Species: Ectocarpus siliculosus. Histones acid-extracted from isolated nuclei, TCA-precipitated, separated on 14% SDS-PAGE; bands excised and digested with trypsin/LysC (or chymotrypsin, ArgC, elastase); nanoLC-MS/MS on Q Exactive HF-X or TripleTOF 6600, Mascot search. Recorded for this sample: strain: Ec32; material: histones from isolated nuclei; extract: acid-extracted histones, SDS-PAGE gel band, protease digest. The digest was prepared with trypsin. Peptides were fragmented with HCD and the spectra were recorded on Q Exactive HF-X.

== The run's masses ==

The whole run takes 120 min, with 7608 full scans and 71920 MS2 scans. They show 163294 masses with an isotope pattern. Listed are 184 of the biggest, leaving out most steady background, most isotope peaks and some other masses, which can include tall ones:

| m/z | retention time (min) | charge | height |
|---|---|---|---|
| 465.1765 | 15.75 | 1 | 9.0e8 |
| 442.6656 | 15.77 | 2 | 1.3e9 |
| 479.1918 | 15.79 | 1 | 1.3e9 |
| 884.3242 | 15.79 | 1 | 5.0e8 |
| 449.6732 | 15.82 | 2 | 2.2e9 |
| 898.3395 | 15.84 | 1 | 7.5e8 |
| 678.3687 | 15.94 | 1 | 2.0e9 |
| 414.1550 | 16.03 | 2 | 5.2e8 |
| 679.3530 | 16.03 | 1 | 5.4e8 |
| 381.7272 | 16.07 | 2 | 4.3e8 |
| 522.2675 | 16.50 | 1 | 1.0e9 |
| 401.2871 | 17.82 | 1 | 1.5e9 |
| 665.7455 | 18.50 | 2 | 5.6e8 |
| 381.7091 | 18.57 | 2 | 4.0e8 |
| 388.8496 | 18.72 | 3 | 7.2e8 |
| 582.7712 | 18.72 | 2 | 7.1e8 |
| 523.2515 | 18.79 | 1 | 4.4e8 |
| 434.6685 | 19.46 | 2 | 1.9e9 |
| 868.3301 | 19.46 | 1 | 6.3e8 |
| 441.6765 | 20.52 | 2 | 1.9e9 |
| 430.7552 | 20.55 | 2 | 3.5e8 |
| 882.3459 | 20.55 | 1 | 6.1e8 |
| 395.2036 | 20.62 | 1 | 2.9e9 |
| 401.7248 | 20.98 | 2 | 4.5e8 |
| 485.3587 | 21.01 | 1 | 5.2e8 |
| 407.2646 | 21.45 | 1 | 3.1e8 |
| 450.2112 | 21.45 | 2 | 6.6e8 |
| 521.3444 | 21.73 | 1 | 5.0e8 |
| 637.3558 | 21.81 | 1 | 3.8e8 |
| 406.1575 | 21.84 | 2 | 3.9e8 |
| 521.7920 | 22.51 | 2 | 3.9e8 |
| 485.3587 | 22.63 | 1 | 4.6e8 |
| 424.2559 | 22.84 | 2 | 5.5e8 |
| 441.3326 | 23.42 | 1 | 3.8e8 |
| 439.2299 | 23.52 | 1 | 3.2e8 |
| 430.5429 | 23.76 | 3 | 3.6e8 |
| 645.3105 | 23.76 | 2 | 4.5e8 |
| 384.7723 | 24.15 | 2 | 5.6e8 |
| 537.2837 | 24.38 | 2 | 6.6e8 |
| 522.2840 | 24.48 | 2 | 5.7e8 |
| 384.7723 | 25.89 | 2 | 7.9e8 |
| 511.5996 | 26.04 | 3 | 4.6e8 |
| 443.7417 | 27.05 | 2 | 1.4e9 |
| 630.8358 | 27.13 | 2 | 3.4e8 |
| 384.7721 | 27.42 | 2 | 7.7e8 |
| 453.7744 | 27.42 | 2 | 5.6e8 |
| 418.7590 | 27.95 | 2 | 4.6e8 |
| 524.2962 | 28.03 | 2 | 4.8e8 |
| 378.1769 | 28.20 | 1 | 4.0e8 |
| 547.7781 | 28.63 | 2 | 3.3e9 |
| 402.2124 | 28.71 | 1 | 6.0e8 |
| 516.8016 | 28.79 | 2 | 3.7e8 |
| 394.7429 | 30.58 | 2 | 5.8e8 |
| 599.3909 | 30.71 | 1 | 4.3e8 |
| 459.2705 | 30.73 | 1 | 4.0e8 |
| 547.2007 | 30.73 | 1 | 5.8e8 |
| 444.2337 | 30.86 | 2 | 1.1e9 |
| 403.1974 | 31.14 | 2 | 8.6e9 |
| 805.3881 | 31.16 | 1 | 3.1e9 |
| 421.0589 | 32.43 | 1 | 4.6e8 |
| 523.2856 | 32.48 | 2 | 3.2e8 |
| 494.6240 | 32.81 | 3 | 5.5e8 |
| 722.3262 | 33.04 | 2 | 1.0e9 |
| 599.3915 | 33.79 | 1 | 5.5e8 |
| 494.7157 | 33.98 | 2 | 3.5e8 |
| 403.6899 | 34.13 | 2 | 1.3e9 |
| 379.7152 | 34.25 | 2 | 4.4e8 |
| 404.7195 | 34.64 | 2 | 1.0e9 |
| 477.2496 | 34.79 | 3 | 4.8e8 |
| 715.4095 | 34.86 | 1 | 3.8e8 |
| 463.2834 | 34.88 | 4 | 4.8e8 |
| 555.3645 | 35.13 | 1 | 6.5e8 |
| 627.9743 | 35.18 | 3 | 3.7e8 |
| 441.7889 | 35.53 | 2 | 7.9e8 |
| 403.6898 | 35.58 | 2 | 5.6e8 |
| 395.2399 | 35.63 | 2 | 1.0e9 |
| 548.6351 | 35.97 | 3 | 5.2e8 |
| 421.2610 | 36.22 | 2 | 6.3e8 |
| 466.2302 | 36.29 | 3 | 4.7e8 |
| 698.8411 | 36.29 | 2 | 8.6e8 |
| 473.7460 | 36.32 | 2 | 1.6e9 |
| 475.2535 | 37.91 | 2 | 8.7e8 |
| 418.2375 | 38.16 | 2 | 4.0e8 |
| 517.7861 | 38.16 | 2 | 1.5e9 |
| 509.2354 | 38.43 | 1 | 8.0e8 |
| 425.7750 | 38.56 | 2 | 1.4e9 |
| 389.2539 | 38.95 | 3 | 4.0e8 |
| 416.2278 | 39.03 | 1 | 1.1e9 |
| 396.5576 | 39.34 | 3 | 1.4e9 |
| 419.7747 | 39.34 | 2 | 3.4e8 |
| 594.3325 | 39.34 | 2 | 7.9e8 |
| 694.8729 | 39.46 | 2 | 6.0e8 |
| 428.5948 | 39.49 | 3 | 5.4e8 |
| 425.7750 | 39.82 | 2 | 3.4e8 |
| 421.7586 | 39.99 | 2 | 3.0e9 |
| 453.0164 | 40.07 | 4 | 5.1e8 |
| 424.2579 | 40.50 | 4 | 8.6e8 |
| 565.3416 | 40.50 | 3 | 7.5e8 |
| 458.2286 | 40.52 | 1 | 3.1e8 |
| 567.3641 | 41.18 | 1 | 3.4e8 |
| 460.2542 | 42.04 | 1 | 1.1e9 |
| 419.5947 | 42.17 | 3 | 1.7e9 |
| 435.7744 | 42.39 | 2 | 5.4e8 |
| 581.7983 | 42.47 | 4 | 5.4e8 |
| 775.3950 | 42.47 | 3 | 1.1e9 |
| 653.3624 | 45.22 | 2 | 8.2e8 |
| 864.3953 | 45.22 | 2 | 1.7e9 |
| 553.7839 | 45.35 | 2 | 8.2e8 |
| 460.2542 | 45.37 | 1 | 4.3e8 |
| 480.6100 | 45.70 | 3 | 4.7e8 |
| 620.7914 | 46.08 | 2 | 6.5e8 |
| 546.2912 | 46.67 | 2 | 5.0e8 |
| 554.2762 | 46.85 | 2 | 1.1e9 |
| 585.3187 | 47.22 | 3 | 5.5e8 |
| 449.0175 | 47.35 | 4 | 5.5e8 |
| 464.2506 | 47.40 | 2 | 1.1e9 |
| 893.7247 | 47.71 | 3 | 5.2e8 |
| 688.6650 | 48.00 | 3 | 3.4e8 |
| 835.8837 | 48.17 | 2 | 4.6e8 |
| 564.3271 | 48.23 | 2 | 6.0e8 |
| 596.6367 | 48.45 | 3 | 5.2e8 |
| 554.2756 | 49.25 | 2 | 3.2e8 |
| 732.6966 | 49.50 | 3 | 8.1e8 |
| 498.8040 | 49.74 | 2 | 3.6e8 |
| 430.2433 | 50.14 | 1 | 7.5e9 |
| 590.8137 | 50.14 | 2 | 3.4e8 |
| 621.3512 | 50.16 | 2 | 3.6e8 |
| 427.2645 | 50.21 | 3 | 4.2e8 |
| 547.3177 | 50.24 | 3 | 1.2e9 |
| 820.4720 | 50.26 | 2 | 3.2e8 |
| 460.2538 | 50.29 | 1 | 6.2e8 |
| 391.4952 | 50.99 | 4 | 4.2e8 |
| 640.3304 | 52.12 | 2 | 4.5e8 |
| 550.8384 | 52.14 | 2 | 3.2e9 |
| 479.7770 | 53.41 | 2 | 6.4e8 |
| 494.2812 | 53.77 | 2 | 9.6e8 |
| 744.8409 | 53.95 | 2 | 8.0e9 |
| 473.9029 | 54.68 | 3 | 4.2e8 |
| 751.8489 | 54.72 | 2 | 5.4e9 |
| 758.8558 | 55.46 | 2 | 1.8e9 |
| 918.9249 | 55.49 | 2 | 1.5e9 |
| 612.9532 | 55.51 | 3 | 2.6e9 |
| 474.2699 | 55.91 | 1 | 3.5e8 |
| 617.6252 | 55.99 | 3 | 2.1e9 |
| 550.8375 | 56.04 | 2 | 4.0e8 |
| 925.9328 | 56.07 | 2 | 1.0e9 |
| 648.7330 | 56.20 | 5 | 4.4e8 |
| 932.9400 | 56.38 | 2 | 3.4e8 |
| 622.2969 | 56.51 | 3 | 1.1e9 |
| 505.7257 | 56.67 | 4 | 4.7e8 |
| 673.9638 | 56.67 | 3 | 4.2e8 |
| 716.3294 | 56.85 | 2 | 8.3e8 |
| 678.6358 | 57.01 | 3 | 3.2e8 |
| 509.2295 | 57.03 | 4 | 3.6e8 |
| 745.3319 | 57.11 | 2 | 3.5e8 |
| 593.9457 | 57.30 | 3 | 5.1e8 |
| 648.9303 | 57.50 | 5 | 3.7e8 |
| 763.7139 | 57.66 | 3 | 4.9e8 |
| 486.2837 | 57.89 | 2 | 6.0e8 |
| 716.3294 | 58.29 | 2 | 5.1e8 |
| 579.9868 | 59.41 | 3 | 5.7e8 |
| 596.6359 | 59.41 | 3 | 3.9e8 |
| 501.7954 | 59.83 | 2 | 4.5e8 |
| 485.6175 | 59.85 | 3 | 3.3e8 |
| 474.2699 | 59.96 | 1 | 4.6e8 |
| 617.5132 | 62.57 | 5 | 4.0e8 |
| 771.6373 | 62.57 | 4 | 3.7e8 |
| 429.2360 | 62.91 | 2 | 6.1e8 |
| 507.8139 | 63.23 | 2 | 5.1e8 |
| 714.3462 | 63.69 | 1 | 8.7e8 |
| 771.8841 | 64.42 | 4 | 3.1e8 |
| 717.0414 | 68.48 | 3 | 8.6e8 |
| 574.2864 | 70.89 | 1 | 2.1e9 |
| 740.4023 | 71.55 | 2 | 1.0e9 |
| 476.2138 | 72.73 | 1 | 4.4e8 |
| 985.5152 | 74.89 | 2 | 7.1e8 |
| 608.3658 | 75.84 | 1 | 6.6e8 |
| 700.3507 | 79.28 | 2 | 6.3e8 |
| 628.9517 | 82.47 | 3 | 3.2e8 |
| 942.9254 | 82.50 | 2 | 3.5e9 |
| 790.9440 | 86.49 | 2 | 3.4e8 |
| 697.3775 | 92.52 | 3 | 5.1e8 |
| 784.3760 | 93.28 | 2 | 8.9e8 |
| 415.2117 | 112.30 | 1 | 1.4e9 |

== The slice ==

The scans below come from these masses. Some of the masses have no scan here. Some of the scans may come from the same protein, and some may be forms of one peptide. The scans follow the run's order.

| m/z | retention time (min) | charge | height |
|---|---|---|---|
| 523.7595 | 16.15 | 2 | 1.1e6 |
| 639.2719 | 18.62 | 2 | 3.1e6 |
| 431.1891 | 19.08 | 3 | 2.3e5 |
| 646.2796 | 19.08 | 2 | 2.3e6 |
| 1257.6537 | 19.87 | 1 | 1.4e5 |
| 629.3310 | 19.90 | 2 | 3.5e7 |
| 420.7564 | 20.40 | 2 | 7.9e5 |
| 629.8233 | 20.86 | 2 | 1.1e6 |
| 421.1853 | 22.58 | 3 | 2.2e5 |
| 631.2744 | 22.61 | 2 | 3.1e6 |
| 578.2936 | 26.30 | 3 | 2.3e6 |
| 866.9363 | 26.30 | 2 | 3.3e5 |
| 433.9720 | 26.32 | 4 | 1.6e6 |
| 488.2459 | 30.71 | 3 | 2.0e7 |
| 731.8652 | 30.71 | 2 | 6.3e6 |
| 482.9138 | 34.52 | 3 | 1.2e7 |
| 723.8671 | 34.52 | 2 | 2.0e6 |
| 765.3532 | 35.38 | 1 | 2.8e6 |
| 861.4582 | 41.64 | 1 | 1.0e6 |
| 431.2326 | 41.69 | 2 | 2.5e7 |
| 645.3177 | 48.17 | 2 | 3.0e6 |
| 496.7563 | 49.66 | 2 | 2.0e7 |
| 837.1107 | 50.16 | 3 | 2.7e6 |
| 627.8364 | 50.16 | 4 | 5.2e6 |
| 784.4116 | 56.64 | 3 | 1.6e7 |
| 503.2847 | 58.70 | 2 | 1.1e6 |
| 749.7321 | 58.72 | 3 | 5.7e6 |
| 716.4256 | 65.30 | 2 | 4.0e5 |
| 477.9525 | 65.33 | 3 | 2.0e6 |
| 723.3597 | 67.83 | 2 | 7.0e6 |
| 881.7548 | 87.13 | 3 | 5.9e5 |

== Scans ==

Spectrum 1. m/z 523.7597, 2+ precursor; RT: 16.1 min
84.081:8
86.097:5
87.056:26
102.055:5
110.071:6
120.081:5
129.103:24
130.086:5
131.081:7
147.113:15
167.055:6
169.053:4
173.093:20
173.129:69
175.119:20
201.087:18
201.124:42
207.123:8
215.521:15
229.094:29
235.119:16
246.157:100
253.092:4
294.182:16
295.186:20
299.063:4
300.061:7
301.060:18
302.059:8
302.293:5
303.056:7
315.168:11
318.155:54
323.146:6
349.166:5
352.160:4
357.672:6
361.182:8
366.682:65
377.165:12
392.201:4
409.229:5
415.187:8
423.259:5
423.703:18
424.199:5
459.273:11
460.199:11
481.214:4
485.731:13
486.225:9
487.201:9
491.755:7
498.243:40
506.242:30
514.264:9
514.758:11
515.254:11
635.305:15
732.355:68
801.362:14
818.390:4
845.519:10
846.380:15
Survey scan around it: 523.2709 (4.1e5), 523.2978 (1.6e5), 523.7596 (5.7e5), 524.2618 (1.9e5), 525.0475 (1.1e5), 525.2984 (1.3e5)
Proposed peptide: SLNPHHDAR
Probability: 99%
Fragment annotation: 86.097: L/I immonium; 87.056: N immonium; 110.071: H immonium; 173.129: a2; 175.119: y1; 201.124: b2; 207.123: internal-PH-CO; 235.119: internal-PH; 246.157: y2; 253.092: internal-HD; 315.168: b3; 318.155: y5²⁺; 357.672: y6-H2O²⁺; 361.182: y3; 366.682: y6²⁺; 415.187: y7-NH3²⁺; 423.703: y7²⁺; 481.214: y4-NH3; 486.225: internal-NPHH; 498.243: y4; 514.758: precursor-H2O²⁺; 635.305: y5; 732.355: y6; 801.362: b7

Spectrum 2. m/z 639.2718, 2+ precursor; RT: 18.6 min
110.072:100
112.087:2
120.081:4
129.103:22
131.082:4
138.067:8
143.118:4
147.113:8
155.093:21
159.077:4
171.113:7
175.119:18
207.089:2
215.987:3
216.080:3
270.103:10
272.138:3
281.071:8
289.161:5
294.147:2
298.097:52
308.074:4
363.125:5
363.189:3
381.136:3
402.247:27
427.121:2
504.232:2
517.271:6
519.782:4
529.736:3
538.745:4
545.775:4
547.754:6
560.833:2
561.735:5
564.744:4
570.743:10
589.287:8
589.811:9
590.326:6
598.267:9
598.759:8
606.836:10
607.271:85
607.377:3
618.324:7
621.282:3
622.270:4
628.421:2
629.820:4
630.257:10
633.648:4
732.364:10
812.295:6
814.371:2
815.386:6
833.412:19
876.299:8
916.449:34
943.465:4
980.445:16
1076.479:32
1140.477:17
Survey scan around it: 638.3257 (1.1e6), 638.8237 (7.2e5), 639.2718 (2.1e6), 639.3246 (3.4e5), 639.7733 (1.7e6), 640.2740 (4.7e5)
Proposed peptide: HC[Carbamidomethyl]M[Oxidation]TNTDLNR
Probability: 99%
Fragment annotation: 110.072: H immonium; 112.087: R-NH3 immonium; 175.119: y1; 270.103: a2; 272.138: y2-NH3; 289.161: y2; 298.097: b2; 308.074: internal-C[Carbamidomethyl]M[Oxidation]; 381.136: b6²⁺; 402.247: y3; 427.121: b3-H2O; 517.271: y4; 538.745: y9-CH4SO²⁺; 561.735: y9-H2O²⁺; 570.743: y9²⁺; 607.271: precursor-CH4SO²⁺; 618.324: y5; 732.364: y6; 812.295: b7-CH4SO; 833.412: y7; 876.299: b7; 916.449: y8-CH4SO; 980.445: y8; 1076.479: y9-CH4SO; 1140.477: y9

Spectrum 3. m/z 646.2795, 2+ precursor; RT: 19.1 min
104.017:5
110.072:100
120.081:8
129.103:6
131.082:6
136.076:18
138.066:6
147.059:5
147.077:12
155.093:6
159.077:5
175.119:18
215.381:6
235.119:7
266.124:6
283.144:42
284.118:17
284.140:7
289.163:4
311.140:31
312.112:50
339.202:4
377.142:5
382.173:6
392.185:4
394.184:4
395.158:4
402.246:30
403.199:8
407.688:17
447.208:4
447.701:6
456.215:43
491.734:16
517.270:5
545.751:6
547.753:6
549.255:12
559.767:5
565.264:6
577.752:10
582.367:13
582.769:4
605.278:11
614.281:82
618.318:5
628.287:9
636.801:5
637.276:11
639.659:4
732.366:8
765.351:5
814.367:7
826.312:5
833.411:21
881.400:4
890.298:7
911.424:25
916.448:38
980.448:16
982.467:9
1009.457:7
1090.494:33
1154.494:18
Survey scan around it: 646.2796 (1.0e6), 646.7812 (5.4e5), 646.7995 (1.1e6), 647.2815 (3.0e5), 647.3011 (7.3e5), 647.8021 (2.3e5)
Compared with scan 2, the neutral mass is about 14.02 Da heavier. Recurring here: scan 2's y1, y2, y3, y4, y5, y6, y7 and y8. Shifted by that mass, divided by the ion's charge: that scan's b2 to 312.112, y9 to 1154.494, y9²⁺ to 577.752.
Proposed peptide: HC[Propionamide]M[Oxidation]TNTDLNR
Probability: 90%
Fragment annotation: 110.072: H immonium; 175.119: y1; 284.118: a2; 289.163: y2; 312.112: b2; 402.246: y3; 517.270: y4; 545.751: y9-CH4SO²⁺; 577.752: y9²⁺; 614.281: precursor-CH4SO²⁺; 618.318: y5; 637.276: precursor-H2O²⁺; 732.366: y6; 826.312: b7-CH4SO; 833.411: y7; 916.448: y8-CH4SO; 980.448: y8; 1090.494: y9-CH4SO; 1154.494: y9

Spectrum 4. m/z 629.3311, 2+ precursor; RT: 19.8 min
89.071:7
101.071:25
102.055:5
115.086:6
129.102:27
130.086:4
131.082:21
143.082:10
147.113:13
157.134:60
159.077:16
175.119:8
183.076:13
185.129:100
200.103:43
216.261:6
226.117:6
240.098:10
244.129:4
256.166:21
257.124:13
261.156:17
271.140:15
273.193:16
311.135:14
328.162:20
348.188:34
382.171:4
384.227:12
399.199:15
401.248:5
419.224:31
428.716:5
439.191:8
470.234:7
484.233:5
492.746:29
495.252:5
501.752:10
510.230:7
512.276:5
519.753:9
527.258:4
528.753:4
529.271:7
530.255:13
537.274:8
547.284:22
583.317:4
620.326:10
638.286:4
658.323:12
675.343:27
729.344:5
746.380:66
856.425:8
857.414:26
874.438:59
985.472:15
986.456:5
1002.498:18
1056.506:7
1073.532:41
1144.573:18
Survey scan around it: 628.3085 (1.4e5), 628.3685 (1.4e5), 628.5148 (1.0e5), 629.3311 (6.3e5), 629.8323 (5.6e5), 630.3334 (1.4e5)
Proposed peptide: IAAQQAQQASNK
Probability: 99%
Fragment annotation: 101.071: Q immonium; 115.086: internal-AA-CO; 129.102: y1-H2O; 130.086: y1-NH3; 131.082: internal-AS-CO; 143.082: internal-AA; 147.113: y1; 157.134: a2; 159.077: internal-AS; 185.129: b2; 200.103: internal-AQ; 244.129: y2-NH3; 256.166: b3; 257.124: internal-QQ; 261.156: y2; 271.140: internal-AAQ; 328.162: internal-AQQ; 348.188: y3; 384.227: b4; 399.199: internal-AAQQ; 419.224: y4; 428.716: y8-H2O²⁺; 492.746: y9-H2O²⁺; 495.252: b5-NH3; 501.752: y9²⁺; 528.753: y10-NH3²⁺; 529.271: y5-H2O; 530.255: y5-NH3; 537.274: y10²⁺; 547.284: y5; 583.317: b6; 620.326: precursor-H2O²⁺; 675.343: y6; 746.380: y7; 856.425: y8-H2O; 857.414: y8-NH3; 874.438: y8; 985.472: y9-NH3; 1002.498: y9; 1056.506: y10-NH3; 1073.532: y10; 1144.573: y11

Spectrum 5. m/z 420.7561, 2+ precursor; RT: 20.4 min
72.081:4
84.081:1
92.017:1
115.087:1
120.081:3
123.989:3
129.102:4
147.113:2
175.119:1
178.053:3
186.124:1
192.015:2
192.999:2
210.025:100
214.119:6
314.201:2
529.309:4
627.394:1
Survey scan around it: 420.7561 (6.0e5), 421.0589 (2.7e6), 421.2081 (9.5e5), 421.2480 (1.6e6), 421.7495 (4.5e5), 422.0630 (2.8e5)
Proposed peptide: unassigned

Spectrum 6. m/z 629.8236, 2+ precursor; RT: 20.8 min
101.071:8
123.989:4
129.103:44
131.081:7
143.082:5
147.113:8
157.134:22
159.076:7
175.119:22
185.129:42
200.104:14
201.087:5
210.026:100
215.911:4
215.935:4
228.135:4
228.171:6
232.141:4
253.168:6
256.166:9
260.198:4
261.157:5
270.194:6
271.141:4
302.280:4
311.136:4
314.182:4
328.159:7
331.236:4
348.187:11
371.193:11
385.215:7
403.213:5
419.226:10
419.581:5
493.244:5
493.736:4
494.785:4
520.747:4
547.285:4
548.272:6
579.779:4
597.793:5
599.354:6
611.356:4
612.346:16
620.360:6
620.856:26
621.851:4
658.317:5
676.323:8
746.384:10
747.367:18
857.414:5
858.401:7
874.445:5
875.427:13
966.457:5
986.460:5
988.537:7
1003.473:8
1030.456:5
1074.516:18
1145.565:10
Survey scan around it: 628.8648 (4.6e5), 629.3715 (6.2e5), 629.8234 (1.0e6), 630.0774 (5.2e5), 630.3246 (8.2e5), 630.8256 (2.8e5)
Against scan 4, the neutral mass is about 0.99 Da heavier. Recurring here: that scan's b2, b3, y1, y2, y3, y4 and y5. Shifted by that mass: scan 4's y6 to 676.323, y7 to 747.367, y8 to 875.427, y9 to 1003.473, y10 to 1074.516.
Proposed peptide: IAAQQAQ[Deamidated]QASNK
Probability: 60%
Other candidates: IAAQQAQQ[Deamidated]ASNK (prob. 40%)
Positional isomers that this scan does not fully resolve.
Fragment annotation for the leading candidate: 101.071: Q immonium; 129.103: y1-H2O; 147.113: y1; 157.134: a2; 185.129: b2; 228.171: a3; 256.166: b3; 261.157: y2; 271.141: internal-AAQ; 328.159: internal-AQQ; 348.187: y3; 419.226: y4; 493.244: y9-H2O²⁺; 493.736: y9-NH3²⁺; 547.285: y5; 658.317: y6-H2O; 676.323: y6; 747.367: y7; 857.414: y8-H2O; 858.401: y8-NH3; 875.427: y8; 986.460: y9-NH3; 1003.473: y9; 1074.516: y10; 1145.565: y11

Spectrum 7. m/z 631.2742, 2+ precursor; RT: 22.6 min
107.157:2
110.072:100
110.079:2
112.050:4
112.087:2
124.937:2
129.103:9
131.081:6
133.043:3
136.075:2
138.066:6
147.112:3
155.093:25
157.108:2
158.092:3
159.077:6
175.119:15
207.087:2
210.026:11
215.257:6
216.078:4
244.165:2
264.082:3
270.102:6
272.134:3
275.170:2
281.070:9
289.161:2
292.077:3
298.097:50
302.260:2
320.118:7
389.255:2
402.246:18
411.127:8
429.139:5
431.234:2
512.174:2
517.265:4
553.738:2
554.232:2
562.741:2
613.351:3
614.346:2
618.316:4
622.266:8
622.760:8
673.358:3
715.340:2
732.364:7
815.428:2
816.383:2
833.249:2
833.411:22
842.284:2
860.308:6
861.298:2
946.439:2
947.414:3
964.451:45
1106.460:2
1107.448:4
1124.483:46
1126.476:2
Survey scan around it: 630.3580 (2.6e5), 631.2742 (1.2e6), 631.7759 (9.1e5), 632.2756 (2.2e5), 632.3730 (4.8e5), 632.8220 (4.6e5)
Compared with scan 2, this peptide measures about 16.00 Da lighter. Shared peaks include that scan's b2, y1, y2, y3, y5, y6 and y7. Shifted by that mass, divided by the ion's charge: that scan's b7 to 860.308, y8 to 964.451, y9 to 1124.483, y9²⁺ to 562.741.
Proposed peptide: HC[Carbamidomethyl]MTNTDLNR
Probability: 99%
Fragment annotation: 110.072: H immonium; 112.087: R-NH3 immonium; 133.043: C(cam) immonium; 157.108: y1-H2O; 158.092: y1-NH3; 175.119: y1; 264.082: internal-C[Carbamidomethyl]M-CO; 270.102: a2; 272.134: y2-NH3; 289.161: y2; 292.077: internal-C[Carbamidomethyl]M; 298.097: b2; 402.246: y3; 411.127: b3-H2O; 429.139: b3; 512.174: b4-H2O; 553.738: y9-H2O²⁺; 554.232: y9-NH3²⁺; 562.741: y9²⁺; 618.316: y5; 622.266: precursor-H2O²⁺; 622.760: precursor-NH3²⁺; 715.340: y6-NH3; 732.364: y6; 816.383: y7-NH3; 833.411: y7; 860.308: b7; 946.439: y8-H2O; 964.451: y8; 1107.448: y9-NH3; 1124.483: y9

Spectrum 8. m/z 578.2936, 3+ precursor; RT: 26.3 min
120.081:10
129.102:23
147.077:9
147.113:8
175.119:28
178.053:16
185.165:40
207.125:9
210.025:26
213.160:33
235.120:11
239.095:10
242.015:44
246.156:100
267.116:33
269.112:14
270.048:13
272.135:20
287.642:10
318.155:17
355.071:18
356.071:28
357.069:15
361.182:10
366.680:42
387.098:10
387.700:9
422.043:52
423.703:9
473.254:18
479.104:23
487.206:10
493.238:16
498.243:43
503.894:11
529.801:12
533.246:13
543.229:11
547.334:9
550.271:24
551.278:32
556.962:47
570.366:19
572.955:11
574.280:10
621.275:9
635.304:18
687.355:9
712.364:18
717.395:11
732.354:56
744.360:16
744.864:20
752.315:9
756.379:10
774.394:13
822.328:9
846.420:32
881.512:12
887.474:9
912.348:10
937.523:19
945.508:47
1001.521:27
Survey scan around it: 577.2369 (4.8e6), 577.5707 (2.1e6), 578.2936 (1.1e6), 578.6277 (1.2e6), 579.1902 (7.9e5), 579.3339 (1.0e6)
Against scan 1, this peptide measures about 686.35 Da heavier. Shared peaks include that scan's y2, y3, y4, y5, y5²⁺, y6, y6²⁺ and y7²⁺. Shifted by that mass: that scan's b2 to 887.474 (b8 here), b3 to 1001.521 (b9 here).
Proposed peptide: NRGVM[Oxidation]LSLNPHHDAR
Probability: 99%
Fragment annotation: 175.119: y1; 246.156: y2; 287.642: b5²⁺; 318.155: y5²⁺; 361.182: y3; 366.680: y6²⁺; 387.700: b7²⁺; 423.703: y7²⁺; 487.206: internal-PHHD; 498.243: y4; 556.962: precursor-CH4SO³⁺; 574.280: b5; 635.304: y5; 687.355: b6; 732.354: y6; 744.360: b13²⁺; 744.864: b13²⁺ iso1; 756.379: b7-H2O; 774.394: b7; 887.474: b8; 937.523: b9-CH4SO; 1001.521: b9

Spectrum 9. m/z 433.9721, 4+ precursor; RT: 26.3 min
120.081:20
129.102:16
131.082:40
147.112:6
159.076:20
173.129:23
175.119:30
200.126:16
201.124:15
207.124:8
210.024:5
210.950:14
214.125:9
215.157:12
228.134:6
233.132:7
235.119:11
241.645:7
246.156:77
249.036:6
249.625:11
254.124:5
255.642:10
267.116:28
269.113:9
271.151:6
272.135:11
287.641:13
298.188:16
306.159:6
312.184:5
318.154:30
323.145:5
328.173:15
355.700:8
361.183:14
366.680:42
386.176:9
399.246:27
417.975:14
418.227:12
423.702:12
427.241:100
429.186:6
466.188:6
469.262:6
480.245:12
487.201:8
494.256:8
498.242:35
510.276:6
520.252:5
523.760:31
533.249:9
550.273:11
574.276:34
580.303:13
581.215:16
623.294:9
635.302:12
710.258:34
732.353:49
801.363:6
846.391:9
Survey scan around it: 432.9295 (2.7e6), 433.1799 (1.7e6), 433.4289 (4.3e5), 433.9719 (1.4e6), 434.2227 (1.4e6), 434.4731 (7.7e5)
Same neutral mass as scan 8, in a different charge state and at about the same time. Recurring here: scan 8's y2, y3, y4, y5, y5²⁺, y6, y6²⁺ and y7²⁺.
Proposed peptide: NRGVM[Oxidation]LSLNPHHDAR
Probability: 99%
Fragment annotation: 173.129: internal-LS-CO; 175.119: y1; 201.124: internal-LS; 207.124: internal-PH-CO; 214.125: b4²⁺; 228.134: internal-LN; 235.119: internal-PH; 246.156: y2; 249.625: y4²⁺; 254.124: b2-NH3; 271.151: b2; 287.641: b5²⁺; 318.154: y5²⁺; 328.173: b3; 361.183: y3; 366.680: y6²⁺; 399.246: a4; 417.975: precursor-CH4SO⁴⁺; 418.227: precursor-CH4SO⁴⁺ iso1; 423.702: y7²⁺; 427.241: b4; 480.245: y8²⁺; 487.201: internal-PHHD; 498.242: y4; 510.276: b5-CH4SO; 520.252: b14³⁺; 523.760: y9²⁺; 574.276: b5; 580.303: y10²⁺; 635.302: y5; 732.353: y6; 846.391: y7

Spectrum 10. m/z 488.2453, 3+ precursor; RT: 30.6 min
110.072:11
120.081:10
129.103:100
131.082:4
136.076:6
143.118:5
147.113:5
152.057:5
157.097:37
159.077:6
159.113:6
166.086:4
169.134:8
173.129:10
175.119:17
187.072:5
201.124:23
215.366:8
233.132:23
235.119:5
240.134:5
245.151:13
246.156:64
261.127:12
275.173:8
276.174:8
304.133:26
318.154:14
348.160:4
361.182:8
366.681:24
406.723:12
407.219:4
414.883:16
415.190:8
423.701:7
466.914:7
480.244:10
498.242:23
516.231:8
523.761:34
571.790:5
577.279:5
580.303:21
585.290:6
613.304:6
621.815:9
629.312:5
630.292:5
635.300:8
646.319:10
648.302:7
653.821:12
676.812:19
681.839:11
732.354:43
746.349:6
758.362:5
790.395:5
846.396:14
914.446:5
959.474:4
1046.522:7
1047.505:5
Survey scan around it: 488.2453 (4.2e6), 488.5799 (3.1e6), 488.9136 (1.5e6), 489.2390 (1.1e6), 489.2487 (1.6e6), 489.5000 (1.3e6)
Compared with scan 8, the neutral mass is about 270.14 Da lighter. The peaks in common include that scan's y2, y3, y4, y5, y5²⁺, y6, y6²⁺ and y7²⁺. Moved by the same mass: scan 8's b5 to 304.133 (b3 here).
Proposed peptide: GVM[Oxidation]LSLNPHHDAR
Probability: 99%
Fragment annotation: 110.072: H immonium; 129.103: a2; 157.097: b2; 159.077: internal-DA-CO; 173.129: internal-LS-CO; 175.119: y1; 187.072: internal-DA; 201.124: internal-LS; 233.132: internal-M[Oxidation]L-CO; 235.119: internal-PH; 240.134: b3-CH4SO; 246.156: y2; 261.127: internal-M[Oxidation]L; 304.133: b3; 318.154: y5²⁺; 348.160: internal-M[Oxidation]LS; 361.182: y3; 366.681: y6²⁺; 415.190: y7-NH3²⁺; 423.701: y7²⁺; 466.914: precursor-CH4SO³⁺; 480.244: y8²⁺; 498.242: y4; 523.761: y9²⁺; 571.790: y10-NH3²⁺; 580.303: y10²⁺; 635.300: y5; 653.821: y11²⁺; 732.354: y6; 846.396: y7; 959.474: y8; 1046.522: y9

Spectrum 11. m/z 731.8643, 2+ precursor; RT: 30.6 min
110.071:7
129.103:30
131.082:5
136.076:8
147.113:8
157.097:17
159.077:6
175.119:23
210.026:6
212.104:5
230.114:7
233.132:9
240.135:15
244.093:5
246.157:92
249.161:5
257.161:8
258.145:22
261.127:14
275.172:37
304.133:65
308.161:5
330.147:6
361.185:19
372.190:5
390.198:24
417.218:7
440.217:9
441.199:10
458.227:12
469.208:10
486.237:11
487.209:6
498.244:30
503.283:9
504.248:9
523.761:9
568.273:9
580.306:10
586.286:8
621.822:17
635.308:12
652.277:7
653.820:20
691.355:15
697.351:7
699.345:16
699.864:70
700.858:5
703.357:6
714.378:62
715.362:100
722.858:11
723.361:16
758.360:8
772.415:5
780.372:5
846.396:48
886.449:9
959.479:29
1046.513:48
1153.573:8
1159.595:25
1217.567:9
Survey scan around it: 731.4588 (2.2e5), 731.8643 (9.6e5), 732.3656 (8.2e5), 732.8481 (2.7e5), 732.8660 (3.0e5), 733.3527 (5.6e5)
The same neutral mass as scan 10, in a different charge state and at about the same time. Recurring here: scan 10's y4, y5, y7, y8, y9, y9²⁺, y10²⁺ and y11²⁺.
Proposed peptide: GVM[Oxidation]LSLNPHHDAR
Probability: 99%
Fragment annotation: 110.071: H immonium; 129.103: a2; 157.097: b2; 175.119: y1; 212.104: internal-NP; 233.132: internal-M[Oxidation]L-CO; 240.135: b3-CH4SO; 246.157: y2; 261.127: internal-M[Oxidation]L; 304.133: b3; 361.185: y3; 417.218: b4; 486.237: b5-H2O; 487.209: internal-PHHD; 498.244: y4; 504.248: b5; 523.761: y9²⁺; 580.306: y10²⁺; 621.822: y11-CH4SO²⁺; 635.308: y5; 653.820: y11²⁺; 699.864: precursor-CH4SO²⁺; 703.357: y12²⁺; 722.858: precursor-H2O²⁺; 723.361: precursor-NH3²⁺; 846.396: y7; 959.479: y8; 1046.513: y9; 1153.573: b11-CH4SO; 1159.595: y10; 1217.567: b11

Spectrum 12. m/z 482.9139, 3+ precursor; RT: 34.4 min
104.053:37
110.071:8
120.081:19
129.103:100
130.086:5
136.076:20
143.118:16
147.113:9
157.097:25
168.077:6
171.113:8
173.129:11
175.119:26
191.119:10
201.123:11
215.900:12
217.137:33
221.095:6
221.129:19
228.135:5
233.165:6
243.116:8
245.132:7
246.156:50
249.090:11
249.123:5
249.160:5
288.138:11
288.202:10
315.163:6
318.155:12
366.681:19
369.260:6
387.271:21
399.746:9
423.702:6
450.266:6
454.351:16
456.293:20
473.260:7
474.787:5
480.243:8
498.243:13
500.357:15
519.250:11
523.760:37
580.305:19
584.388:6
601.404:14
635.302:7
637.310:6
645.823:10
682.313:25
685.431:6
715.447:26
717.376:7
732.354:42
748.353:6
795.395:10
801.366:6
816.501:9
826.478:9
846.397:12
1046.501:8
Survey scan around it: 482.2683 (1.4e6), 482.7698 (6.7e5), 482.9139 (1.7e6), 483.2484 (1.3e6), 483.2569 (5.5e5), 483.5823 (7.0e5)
Against scan 11, this peptide measures about 15.99 Da lighter. Shared peaks include that scan's b2, y1, y2, y4, y5, y7, y9²⁺ and y10²⁺. Shifted by that mass, divided by the ion's charge: scan 11's b3 to 288.138, y11²⁺ to 645.823.
Proposed peptide: GVMLSLNPHHDAR
Probability: 99%
Fragment annotation: 104.053: M immonium; 110.071: H immonium; 129.103: a2; 157.097: b2; 173.129: internal-LS-CO; 175.119: y1; 201.123: internal-LS; 217.137: internal-ML-CO; 228.135: internal-LN; 245.132: internal-ML; 246.156: y2; 288.138: b3; 318.155: y5²⁺; 366.681: y6²⁺; 423.702: y7²⁺; 480.243: y8²⁺; 498.243: y4; 523.760: y9²⁺; 580.305: y10²⁺; 635.302: y5; 637.310: y11-NH3²⁺; 645.823: y11²⁺; 732.354: y6; 846.397: y7
Likely also present: M[Oxidation]TNTIVIR (2+, m/z 482.27): 249.090: b2; 288.202: y2; 387.271: y3; 500.357: y4; 601.404: y5; 715.447: y6

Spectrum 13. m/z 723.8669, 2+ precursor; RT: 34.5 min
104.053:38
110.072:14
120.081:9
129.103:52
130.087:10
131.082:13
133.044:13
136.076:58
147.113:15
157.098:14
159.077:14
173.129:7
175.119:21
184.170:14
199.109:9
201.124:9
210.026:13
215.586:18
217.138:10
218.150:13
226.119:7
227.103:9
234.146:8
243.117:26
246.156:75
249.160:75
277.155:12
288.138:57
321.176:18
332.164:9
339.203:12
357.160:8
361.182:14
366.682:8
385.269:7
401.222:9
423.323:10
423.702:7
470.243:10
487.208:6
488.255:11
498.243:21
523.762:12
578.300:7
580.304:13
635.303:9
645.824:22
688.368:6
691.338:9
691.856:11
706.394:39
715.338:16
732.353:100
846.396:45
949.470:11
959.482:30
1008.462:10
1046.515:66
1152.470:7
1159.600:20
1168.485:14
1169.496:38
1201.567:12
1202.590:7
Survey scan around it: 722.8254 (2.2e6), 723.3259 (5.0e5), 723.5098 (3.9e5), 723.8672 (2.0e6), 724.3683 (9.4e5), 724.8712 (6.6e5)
Same neutral mass as scan 12, at another charge and at about the same time. The peaks in common include that scan's y5, y6, y6²⁺, y7, y7²⁺, y9²⁺, y10²⁺ and y11²⁺.
Proposed peptide: GVMLSLNPHHDAR
Probability: 99%
Fragment annotation: 104.053: M immonium; 110.072: H immonium; 129.103: a2; 157.098: b2; 173.129: internal-LS-CO; 175.119: y1; 201.124: internal-LS; 246.156: y2; 288.138: b3; 332.164: internal-MLS; 361.182: y3; 366.682: y6²⁺; 401.222: b4; 423.702: y7²⁺; 470.243: b5-H2O; 487.208: internal-PHHD; 488.255: b5; 498.243: y4; 523.762: y9²⁺; 580.304: y10²⁺; 635.303: y5; 645.824: y11²⁺; 732.353: y6; 846.396: y7; 959.482: y8; 1046.515: y9; 1159.600: y10

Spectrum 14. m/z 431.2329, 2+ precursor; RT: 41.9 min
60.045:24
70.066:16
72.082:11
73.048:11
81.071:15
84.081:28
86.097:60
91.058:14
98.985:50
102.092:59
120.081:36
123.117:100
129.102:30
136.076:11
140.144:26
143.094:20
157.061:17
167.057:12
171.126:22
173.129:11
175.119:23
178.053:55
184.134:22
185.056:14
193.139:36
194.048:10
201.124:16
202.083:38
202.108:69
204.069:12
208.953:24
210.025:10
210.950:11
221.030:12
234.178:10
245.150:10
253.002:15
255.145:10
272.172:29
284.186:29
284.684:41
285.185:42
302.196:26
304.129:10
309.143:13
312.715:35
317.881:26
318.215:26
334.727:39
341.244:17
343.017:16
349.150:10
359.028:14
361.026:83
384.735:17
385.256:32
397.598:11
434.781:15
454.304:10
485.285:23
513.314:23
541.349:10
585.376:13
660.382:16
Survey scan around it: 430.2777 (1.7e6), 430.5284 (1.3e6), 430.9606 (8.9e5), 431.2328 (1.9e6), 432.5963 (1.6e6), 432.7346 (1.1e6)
Proposed peptide: SNFQLPR
Probability: 99%
Fragment annotation: 60.045: a1; 70.066: P immonium; 86.097: L/I immonium; 120.081: F immonium; 175.119: y1; 185.056: b2-NH3; 202.083: b2; 255.145: y2-NH3; 272.172: y2; 349.150: b3; 385.256: y3; 513.314: y4; 660.382: y5

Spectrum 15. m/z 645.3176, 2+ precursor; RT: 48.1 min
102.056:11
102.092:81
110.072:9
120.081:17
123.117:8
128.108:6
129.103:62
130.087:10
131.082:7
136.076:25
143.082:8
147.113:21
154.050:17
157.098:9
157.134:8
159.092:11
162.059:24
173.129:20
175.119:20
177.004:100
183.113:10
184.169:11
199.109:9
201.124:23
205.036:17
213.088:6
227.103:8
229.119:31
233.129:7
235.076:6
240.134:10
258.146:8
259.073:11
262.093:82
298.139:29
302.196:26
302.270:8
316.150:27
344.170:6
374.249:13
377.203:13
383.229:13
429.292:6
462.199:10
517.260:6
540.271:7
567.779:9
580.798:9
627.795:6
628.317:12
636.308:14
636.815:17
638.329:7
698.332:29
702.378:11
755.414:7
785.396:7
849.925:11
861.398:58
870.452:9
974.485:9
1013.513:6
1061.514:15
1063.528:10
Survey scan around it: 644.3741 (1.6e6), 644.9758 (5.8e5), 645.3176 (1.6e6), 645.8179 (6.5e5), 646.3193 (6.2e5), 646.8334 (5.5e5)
Proposed peptide: LDSIYGTYTEK
Probability: 99%
Fragment annotation: 102.056: E immonium; 129.103: y1-H2O; 130.087: y1-NH3; 136.076: Y immonium; 147.113: y1; 201.124: a2; 229.119: b2; 258.146: y2-H2O; 298.139: b3-H2O; 316.150: b3; 377.203: y3; 540.271: y4; 636.308: precursor-H2O²⁺; 636.815: precursor-H2O²⁺ iso1; 698.332: y6; 861.398: y7; 974.485: y8; 1061.514: y9

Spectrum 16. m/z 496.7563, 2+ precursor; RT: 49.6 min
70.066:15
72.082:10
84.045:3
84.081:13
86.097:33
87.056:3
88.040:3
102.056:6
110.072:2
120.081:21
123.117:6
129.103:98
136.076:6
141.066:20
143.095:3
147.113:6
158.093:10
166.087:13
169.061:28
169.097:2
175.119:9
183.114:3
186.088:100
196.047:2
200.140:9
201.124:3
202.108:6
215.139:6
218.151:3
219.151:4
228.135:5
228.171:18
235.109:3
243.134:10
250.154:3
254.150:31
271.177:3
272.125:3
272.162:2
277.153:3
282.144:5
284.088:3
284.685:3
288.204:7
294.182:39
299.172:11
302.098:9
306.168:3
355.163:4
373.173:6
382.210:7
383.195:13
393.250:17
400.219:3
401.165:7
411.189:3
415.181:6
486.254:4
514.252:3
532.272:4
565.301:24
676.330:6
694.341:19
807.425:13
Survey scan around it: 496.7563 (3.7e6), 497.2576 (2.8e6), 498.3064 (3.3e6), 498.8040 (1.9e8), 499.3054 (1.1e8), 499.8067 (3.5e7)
Proposed peptide: ANLEGDVKF
Probability: 99%
Fragment annotation: 72.082: V immonium; 84.045: E-H2O immonium; 84.081: K-NH3 immonium; 86.097: L/I immonium; 87.056: N immonium; 88.040: D immonium; 102.056: E immonium; 120.081: F immonium; 158.093: a2; 166.087: y1; 169.061: b2-NH3; 186.088: b2; 200.140: internal-NL-CO; 215.139: internal-LE-CO; 228.135: internal-NL; 228.171: internal-VK; 243.134: internal-LE; 271.177: a3; 272.125: internal-GDV; 277.153: y2-NH3; 282.144: b3-NH3; 284.088: internal-EGD-H2O; 294.182: y2; 299.172: b3; 302.098: internal-EGD; 393.250: y3; 400.219: internal-GDVK; 401.165: internal-EGDV; 411.189: b4-NH3; 415.181: internal-LEGD; 565.301: y5; 676.330: y6-H2O; 694.341: y6; 807.425: y7

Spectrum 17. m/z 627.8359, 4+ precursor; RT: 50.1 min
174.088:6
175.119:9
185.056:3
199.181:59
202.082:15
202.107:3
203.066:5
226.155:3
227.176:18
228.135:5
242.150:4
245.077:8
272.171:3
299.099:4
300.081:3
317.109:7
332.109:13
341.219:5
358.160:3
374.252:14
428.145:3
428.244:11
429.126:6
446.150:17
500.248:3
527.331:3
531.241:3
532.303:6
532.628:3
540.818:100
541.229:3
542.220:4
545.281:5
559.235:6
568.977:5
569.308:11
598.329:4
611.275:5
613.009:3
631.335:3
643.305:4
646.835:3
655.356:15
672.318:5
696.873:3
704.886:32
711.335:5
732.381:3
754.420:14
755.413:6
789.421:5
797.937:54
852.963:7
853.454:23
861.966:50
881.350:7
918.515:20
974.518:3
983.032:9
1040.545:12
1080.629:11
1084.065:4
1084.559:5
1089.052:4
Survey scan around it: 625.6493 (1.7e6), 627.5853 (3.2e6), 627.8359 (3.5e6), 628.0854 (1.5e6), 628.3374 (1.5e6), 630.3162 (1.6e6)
Proposed peptide: IINSDEIQSVVNDPKPEAQVRR via the M+1 peak
Probability: 99%
Fragment annotation: 174.088: internal-NS-CO; 175.119: y1; 185.056: internal-SD-H2O; 199.181: a2; 202.082: internal-NS; 203.066: internal-SD; 226.155: internal-PK; 227.176: b2; 228.135: internal-IN; 242.150: internal-IQ; 245.077: internal-DE; 299.099: internal-NSD-H2O; 317.109: internal-NSD; 332.109: internal-SDE; 341.219: b3; 358.160: internal-DEI; 446.150: internal-NSDE; 540.818: y9²⁺; 598.329: y10²⁺; 646.835: y11-NH3²⁺; 655.356: y11²⁺; 672.318: b6; 704.886: y12²⁺; 754.420: y13²⁺; 789.421: y14-NH3²⁺; 797.937: y14²⁺; 852.963: y15-H2O²⁺; 853.454: y15-NH3²⁺; 861.966: y15²⁺; 918.515: y16²⁺; 974.518: y17-NH3²⁺; 983.032: y17²⁺; 1040.545: y18²⁺; 1080.629: y9; 1084.065: y19²⁺; 1084.559: y19²⁺ iso1; 1089.052: b20²⁺

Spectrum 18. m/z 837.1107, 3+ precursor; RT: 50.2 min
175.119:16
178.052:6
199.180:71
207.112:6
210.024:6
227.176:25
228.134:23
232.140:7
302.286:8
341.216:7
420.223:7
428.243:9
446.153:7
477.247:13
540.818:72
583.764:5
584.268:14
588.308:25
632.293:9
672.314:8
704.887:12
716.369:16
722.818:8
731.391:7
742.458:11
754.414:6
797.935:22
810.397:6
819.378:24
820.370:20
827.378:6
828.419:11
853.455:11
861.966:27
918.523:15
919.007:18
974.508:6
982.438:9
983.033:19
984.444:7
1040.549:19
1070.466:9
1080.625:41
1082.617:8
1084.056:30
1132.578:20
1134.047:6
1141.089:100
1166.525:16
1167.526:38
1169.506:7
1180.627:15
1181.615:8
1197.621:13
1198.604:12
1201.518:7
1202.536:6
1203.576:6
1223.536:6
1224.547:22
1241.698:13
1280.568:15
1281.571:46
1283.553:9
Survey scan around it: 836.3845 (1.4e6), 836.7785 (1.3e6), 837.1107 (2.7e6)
Proposed peptide: IINSDEIQSVVNDPKPEAQVRR via the M+2 peak
Probability: 99%
Fragment annotation: 175.119: y1; 199.180: a2; 227.176: b2; 228.134: internal-IN; 341.216: b3; 446.153: internal-NSDE; 540.818: y9²⁺; 672.314: b6; 704.887: y12²⁺; 754.414: y13²⁺; 797.935: y14²⁺; 853.455: y15-NH3²⁺; 861.966: y15²⁺; 974.508: y17-NH3²⁺; 983.033: y17²⁺; 1040.549: y18²⁺; 1080.625: y9; 1084.056: y19²⁺; 1132.578: y20-NH3²⁺; 1141.089: y20²⁺; 1180.627: b11-H2O; 1181.615: b11-NH3; 1197.621: y21²⁺

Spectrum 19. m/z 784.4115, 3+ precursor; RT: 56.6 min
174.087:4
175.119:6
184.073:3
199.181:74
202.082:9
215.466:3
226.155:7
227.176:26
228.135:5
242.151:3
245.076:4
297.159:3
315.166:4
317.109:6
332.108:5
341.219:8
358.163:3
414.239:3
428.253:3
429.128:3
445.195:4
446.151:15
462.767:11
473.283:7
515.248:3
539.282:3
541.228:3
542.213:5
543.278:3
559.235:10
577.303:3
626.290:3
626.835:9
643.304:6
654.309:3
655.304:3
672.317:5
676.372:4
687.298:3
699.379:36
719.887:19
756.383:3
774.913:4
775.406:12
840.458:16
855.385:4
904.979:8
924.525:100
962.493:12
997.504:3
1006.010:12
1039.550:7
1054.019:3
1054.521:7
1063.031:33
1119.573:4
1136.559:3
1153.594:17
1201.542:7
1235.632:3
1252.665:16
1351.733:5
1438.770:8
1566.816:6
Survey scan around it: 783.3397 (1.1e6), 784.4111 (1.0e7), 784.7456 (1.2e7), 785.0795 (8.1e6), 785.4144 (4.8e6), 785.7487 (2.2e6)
Proposed peptide: IINSDEIQSVVNDPKPEAQVR
Probability: 99%
Fragment annotation: 174.087: internal-NS-CO; 175.119: y1; 184.073: internal-NS-H2O; 199.181: a2; 202.082: internal-NS; 226.155: internal-PK; 227.176: b2; 228.135: internal-IN; 242.151: internal-IQ; 245.076: internal-DE; 297.159: internal-INS-H2O; 315.166: internal-INS; 317.109: internal-NSD; 332.108: internal-SDE; 341.219: b3; 358.163: internal-DEI; 414.239: y7²⁺; 428.253: b4; 445.195: internal-SDEI; 446.151: internal-NSDE; 462.767: y8²⁺; 473.283: y4; 543.278: b5; 577.303: y10²⁺; 626.835: y11²⁺; 654.309: b6-H2O; 672.317: b6; 676.372: y12²⁺; 699.379: y6; 719.887: y13²⁺; 774.913: y14-H2O²⁺; 775.406: y14-NH3²⁺; 840.458: y15²⁺; 904.979: y16²⁺; 924.525: y8; 962.493: y17²⁺; 997.504: y18-NH3²⁺; 1006.010: y18²⁺; 1039.550: y9; 1054.019: y19-H2O²⁺; 1054.521: y19-NH3²⁺; 1063.031: y19²⁺; 1119.573: y20²⁺; 1136.559: y10-NH3; 1153.594: y10; 1235.632: y11-NH3; 1252.665: y11; 1351.733: y12; 1438.770: y13; 1566.816: y14

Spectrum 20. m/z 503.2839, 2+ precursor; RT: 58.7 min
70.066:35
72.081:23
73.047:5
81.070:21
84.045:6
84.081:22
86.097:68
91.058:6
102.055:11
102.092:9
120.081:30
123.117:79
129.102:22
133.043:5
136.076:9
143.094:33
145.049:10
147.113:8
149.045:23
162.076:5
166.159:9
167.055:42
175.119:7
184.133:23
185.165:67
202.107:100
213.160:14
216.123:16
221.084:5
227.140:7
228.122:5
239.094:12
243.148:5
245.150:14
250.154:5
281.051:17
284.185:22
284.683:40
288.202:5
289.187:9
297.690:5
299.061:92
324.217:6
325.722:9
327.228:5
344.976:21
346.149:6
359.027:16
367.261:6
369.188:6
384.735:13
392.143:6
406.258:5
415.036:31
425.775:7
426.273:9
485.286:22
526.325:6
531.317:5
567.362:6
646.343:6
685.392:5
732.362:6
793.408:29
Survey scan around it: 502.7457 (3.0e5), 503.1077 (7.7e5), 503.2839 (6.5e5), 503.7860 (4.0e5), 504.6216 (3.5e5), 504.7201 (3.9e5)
Proposed peptide: VIFDELAAK
Probability: 99%
Fragment annotation: 72.081: V immonium; 84.045: E-H2O immonium; 84.081: K-NH3 immonium; 86.097: L/I immonium; 102.055: E immonium; 120.081: F immonium; 129.102: y1-H2O; 147.113: y1; 185.165: a2; 213.160: b2; 289.187: y3; 392.143: internal-FDE; 531.317: y5; 646.343: y6; 793.408: y7

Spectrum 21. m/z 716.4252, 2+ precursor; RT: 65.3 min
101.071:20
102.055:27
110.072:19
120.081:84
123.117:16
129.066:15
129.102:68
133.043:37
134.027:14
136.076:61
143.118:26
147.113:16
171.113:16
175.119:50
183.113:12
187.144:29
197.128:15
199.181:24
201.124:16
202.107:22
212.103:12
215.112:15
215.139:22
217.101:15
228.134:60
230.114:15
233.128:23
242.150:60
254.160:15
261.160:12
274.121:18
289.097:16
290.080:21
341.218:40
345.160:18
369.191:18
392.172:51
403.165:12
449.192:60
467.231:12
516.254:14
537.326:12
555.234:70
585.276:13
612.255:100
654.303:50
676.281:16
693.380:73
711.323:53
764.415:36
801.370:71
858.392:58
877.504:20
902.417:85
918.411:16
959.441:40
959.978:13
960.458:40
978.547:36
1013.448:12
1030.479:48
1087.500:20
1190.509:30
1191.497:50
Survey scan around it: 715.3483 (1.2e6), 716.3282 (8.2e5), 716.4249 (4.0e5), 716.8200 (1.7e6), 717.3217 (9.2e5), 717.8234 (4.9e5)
Proposed peptide: LNLLTLAPGGHIGR
Probability: 99%
Fragment annotation: 110.072: H immonium; 175.119: y1; 215.112: y2-NH3; 228.134: b2; 341.218: b3; 693.380: y7; 764.415: y8; 877.504: y9; 978.547: y10

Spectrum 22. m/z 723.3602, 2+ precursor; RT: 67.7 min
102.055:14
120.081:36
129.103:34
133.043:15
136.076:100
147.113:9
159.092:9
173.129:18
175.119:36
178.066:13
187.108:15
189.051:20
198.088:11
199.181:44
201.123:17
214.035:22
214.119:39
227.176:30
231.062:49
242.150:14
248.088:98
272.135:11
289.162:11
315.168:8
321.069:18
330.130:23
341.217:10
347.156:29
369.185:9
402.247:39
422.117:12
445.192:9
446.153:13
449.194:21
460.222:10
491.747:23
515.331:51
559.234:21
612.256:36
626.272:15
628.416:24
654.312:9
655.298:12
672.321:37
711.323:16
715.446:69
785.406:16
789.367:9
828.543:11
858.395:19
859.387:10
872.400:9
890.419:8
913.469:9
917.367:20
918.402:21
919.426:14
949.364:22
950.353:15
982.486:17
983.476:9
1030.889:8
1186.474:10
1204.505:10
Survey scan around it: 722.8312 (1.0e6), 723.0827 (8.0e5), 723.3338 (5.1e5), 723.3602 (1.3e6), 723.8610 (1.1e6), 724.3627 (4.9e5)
Relative to scan 19, the neutral mass is about 905.51 Da lighter. Recurring here: that scan's b2, b3 and b6. Moved by the same mass: scan 19's y10 to 248.088 (y2 here), y11 to 347.156 (y3 here).
Proposed peptide: IINSDEIQSVVND
Probability: 99%
Fragment annotation: 102.055: E immonium; 199.181: a2; 227.176: b2; 231.062: y2-NH3; 248.088: y2; 315.168: internal-INS; 330.130: y3-NH3; 341.217: b3; 347.156: y3; 445.192: internal-SDEI; 446.153: internal-NSDE; 654.312: b6-H2O; 655.298: b6-NH3; 672.321: b6; 785.406: b7; 913.469: b8; 982.486: b9-H2O; 983.476: b9-NH3

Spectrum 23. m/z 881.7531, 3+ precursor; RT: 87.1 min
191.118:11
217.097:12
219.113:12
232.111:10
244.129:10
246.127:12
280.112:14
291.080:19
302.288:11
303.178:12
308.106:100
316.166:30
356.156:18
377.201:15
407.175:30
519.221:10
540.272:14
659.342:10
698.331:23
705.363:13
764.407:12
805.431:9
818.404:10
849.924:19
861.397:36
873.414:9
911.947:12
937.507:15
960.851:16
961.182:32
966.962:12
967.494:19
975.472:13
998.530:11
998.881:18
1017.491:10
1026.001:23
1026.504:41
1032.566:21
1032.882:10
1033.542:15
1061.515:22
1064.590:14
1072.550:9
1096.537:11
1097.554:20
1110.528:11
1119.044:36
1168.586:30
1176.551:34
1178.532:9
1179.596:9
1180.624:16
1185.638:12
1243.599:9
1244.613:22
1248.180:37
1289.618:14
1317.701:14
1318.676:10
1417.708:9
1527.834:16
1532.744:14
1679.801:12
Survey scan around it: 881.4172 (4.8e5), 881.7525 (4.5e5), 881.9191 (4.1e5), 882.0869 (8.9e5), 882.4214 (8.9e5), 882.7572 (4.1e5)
Against scan 15, this peptide measures about 1353.62 Da heavier. Shared peaks include that scan's y3, y4, y6, y7 and y9.
Proposed peptide: FC[Carbamidomethyl]VWTQAAFDKLDSIYGTYTEK
Probability: 99%
Fragment annotation: 191.118: internal-AF-CO; 219.113: internal-AF; 244.129: internal-DK; 280.112: a2; 308.106: b2; 377.201: y3; 407.175: b3; 540.272: y4; 698.331: y6; 861.397: y7; 966.962: y17-NH3²⁺; 975.472: y17²⁺; 1017.491: y18-NH3²⁺; 1026.001: y18²⁺; 1026.504: y18²⁺ iso1; 1061.515: y9; 1110.528: y19-NH3²⁺; 1119.044: y19²⁺; 1168.586: y20²⁺; 1176.551: y10; 1289.618: y11; 1417.708: y12; 1532.744: y13; 1679.801: y14

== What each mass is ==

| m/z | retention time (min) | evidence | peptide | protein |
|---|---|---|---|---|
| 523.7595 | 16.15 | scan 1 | SLNPHHDAR | Large ribosomal subunit protein uL4 C-terminal domain-containing protein (D7G1N6) |
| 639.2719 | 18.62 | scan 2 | HC[Carbamidomethyl]M[Oxidation]TNTDLNR | Large ribosomal subunit protein uL4 C-terminal domain-containing protein (D7G1N6) |
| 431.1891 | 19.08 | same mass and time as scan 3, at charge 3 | HC[Propionamide]M[Oxidation]TNTDLNR | Large ribosomal subunit protein uL4 C-terminal domain-containing protein (D7G1N6) |
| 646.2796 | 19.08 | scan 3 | HC[Propionamide]M[Oxidation]TNTDLNR | Large ribosomal subunit protein uL4 C-terminal domain-containing protein (D7G1N6) |
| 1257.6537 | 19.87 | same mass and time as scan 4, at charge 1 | IAAQQAQQASNK | Large ribosomal subunit protein uL4 C-terminal domain-containing protein (D7G1N6) |
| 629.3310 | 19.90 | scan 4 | IAAQQAQQASNK | Large ribosomal subunit protein uL4 C-terminal domain-containing protein (D7G1N6) |
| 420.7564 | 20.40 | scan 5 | unknown | - |
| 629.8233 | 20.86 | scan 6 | IAAQQAQ[Deamidated]QASNK (site uncertain) | Large ribosomal subunit protein uL4 C-terminal domain-containing protein (D7G1N6) |
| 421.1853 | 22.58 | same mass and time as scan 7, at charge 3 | HC[Carbamidomethyl]MTNTDLNR | Large ribosomal subunit protein uL4 C-terminal domain-containing protein (D7G1N6) |
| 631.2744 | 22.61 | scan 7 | HC[Carbamidomethyl]MTNTDLNR | Large ribosomal subunit protein uL4 C-terminal domain-containing protein (D7G1N6) |
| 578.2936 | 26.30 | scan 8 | NRGVM[Oxidation]LSLNPHHDAR | Large ribosomal subunit protein uL4 C-terminal domain-containing protein (D7G1N6) |
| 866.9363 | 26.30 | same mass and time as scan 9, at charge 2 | NRGVM[Oxidation]LSLNPHHDAR | Large ribosomal subunit protein uL4 C-terminal domain-containing protein (D7G1N6) |
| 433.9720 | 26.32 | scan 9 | NRGVM[Oxidation]LSLNPHHDAR | Large ribosomal subunit protein uL4 C-terminal domain-containing protein (D7G1N6) |
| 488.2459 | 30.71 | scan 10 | GVM[Oxidation]LSLNPHHDAR | Large ribosomal subunit protein uL4 C-terminal domain-containing protein (D7G1N6) |
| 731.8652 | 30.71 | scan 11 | GVM[Oxidation]LSLNPHHDAR | Large ribosomal subunit protein uL4 C-terminal domain-containing protein (D7G1N6) |
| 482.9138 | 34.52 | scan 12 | GVMLSLNPHHDAR | Large ribosomal subunit protein uL4 C-terminal domain-containing protein (D7G1N6) |
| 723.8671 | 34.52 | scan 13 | GVMLSLNPHHDAR | Large ribosomal subunit protein uL4 C-terminal domain-containing protein (D7G1N6) |
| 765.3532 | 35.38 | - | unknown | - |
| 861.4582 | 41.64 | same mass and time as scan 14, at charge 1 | SNFQLPR | Large ribosomal subunit protein uL4 C-terminal domain-containing protein (D7G1N6) |
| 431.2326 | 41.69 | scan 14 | SNFQLPR | Large ribosomal subunit protein uL4 C-terminal domain-containing protein (D7G1N6) |
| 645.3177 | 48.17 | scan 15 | LDSIYGTYTEK | Large ribosomal subunit protein uL4 C-terminal domain-containing protein (D7G1N6) |
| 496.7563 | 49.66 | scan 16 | ANLEGDVKF | Large ribosomal subunit protein uL4 C-terminal domain-containing protein (D7G1N6) |
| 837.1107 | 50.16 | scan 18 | IINSDEIQSVVNDPKPEAQVRR via the M+2 peak | Large ribosomal subunit protein uL4 C-terminal domain-containing protein (D7G1N6) |
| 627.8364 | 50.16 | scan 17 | IINSDEIQSVVNDPKPEAQVRR via the M+1 peak | Large ribosomal subunit protein uL4 C-terminal domain-containing protein (D7G1N6) |
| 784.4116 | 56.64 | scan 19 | IINSDEIQSVVNDPKPEAQVR | Large ribosomal subunit protein uL4 C-terminal domain-containing protein (D7G1N6) |
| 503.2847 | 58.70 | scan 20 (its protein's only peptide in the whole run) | VIFDELAAK | 6-pyruvoyltetrahydropterin synthase (D8LHK0) (rests on one peptide) |
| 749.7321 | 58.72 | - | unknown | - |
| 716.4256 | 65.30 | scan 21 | LNLLTLAPGGHIGR | Large ribosomal subunit protein uL4 C-terminal domain-containing protein (D7G1N6) |
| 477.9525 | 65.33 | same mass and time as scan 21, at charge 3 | LNLLTLAPGGHIGR | Large ribosomal subunit protein uL4 C-terminal domain-containing protein (D7G1N6) |
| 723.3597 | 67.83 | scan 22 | IINSDEIQSVVND | Large ribosomal subunit protein uL4 C-terminal domain-containing protein (D7G1N6) |
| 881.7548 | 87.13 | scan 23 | FC[Carbamidomethyl]VWTQAAFDKLDSIYGTYTEK | Large ribosomal subunit protein uL4 C-terminal domain-containing protein (D7G1N6) |

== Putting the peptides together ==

- Scans 1, 2, 3, 4, 6, 7, 8, 9, 10, 11, 12, 13, 14, 15, 16, 17, 18, 19, 21, 22 and 23: 13 peptides of Large ribosomal subunit protein uL4 C-terminal domain-containing protein (Esi_0454_0002, D7G1N6). These scans cover residues 233-268, 273-311, 321-347 and 371-379 of its 379 residues.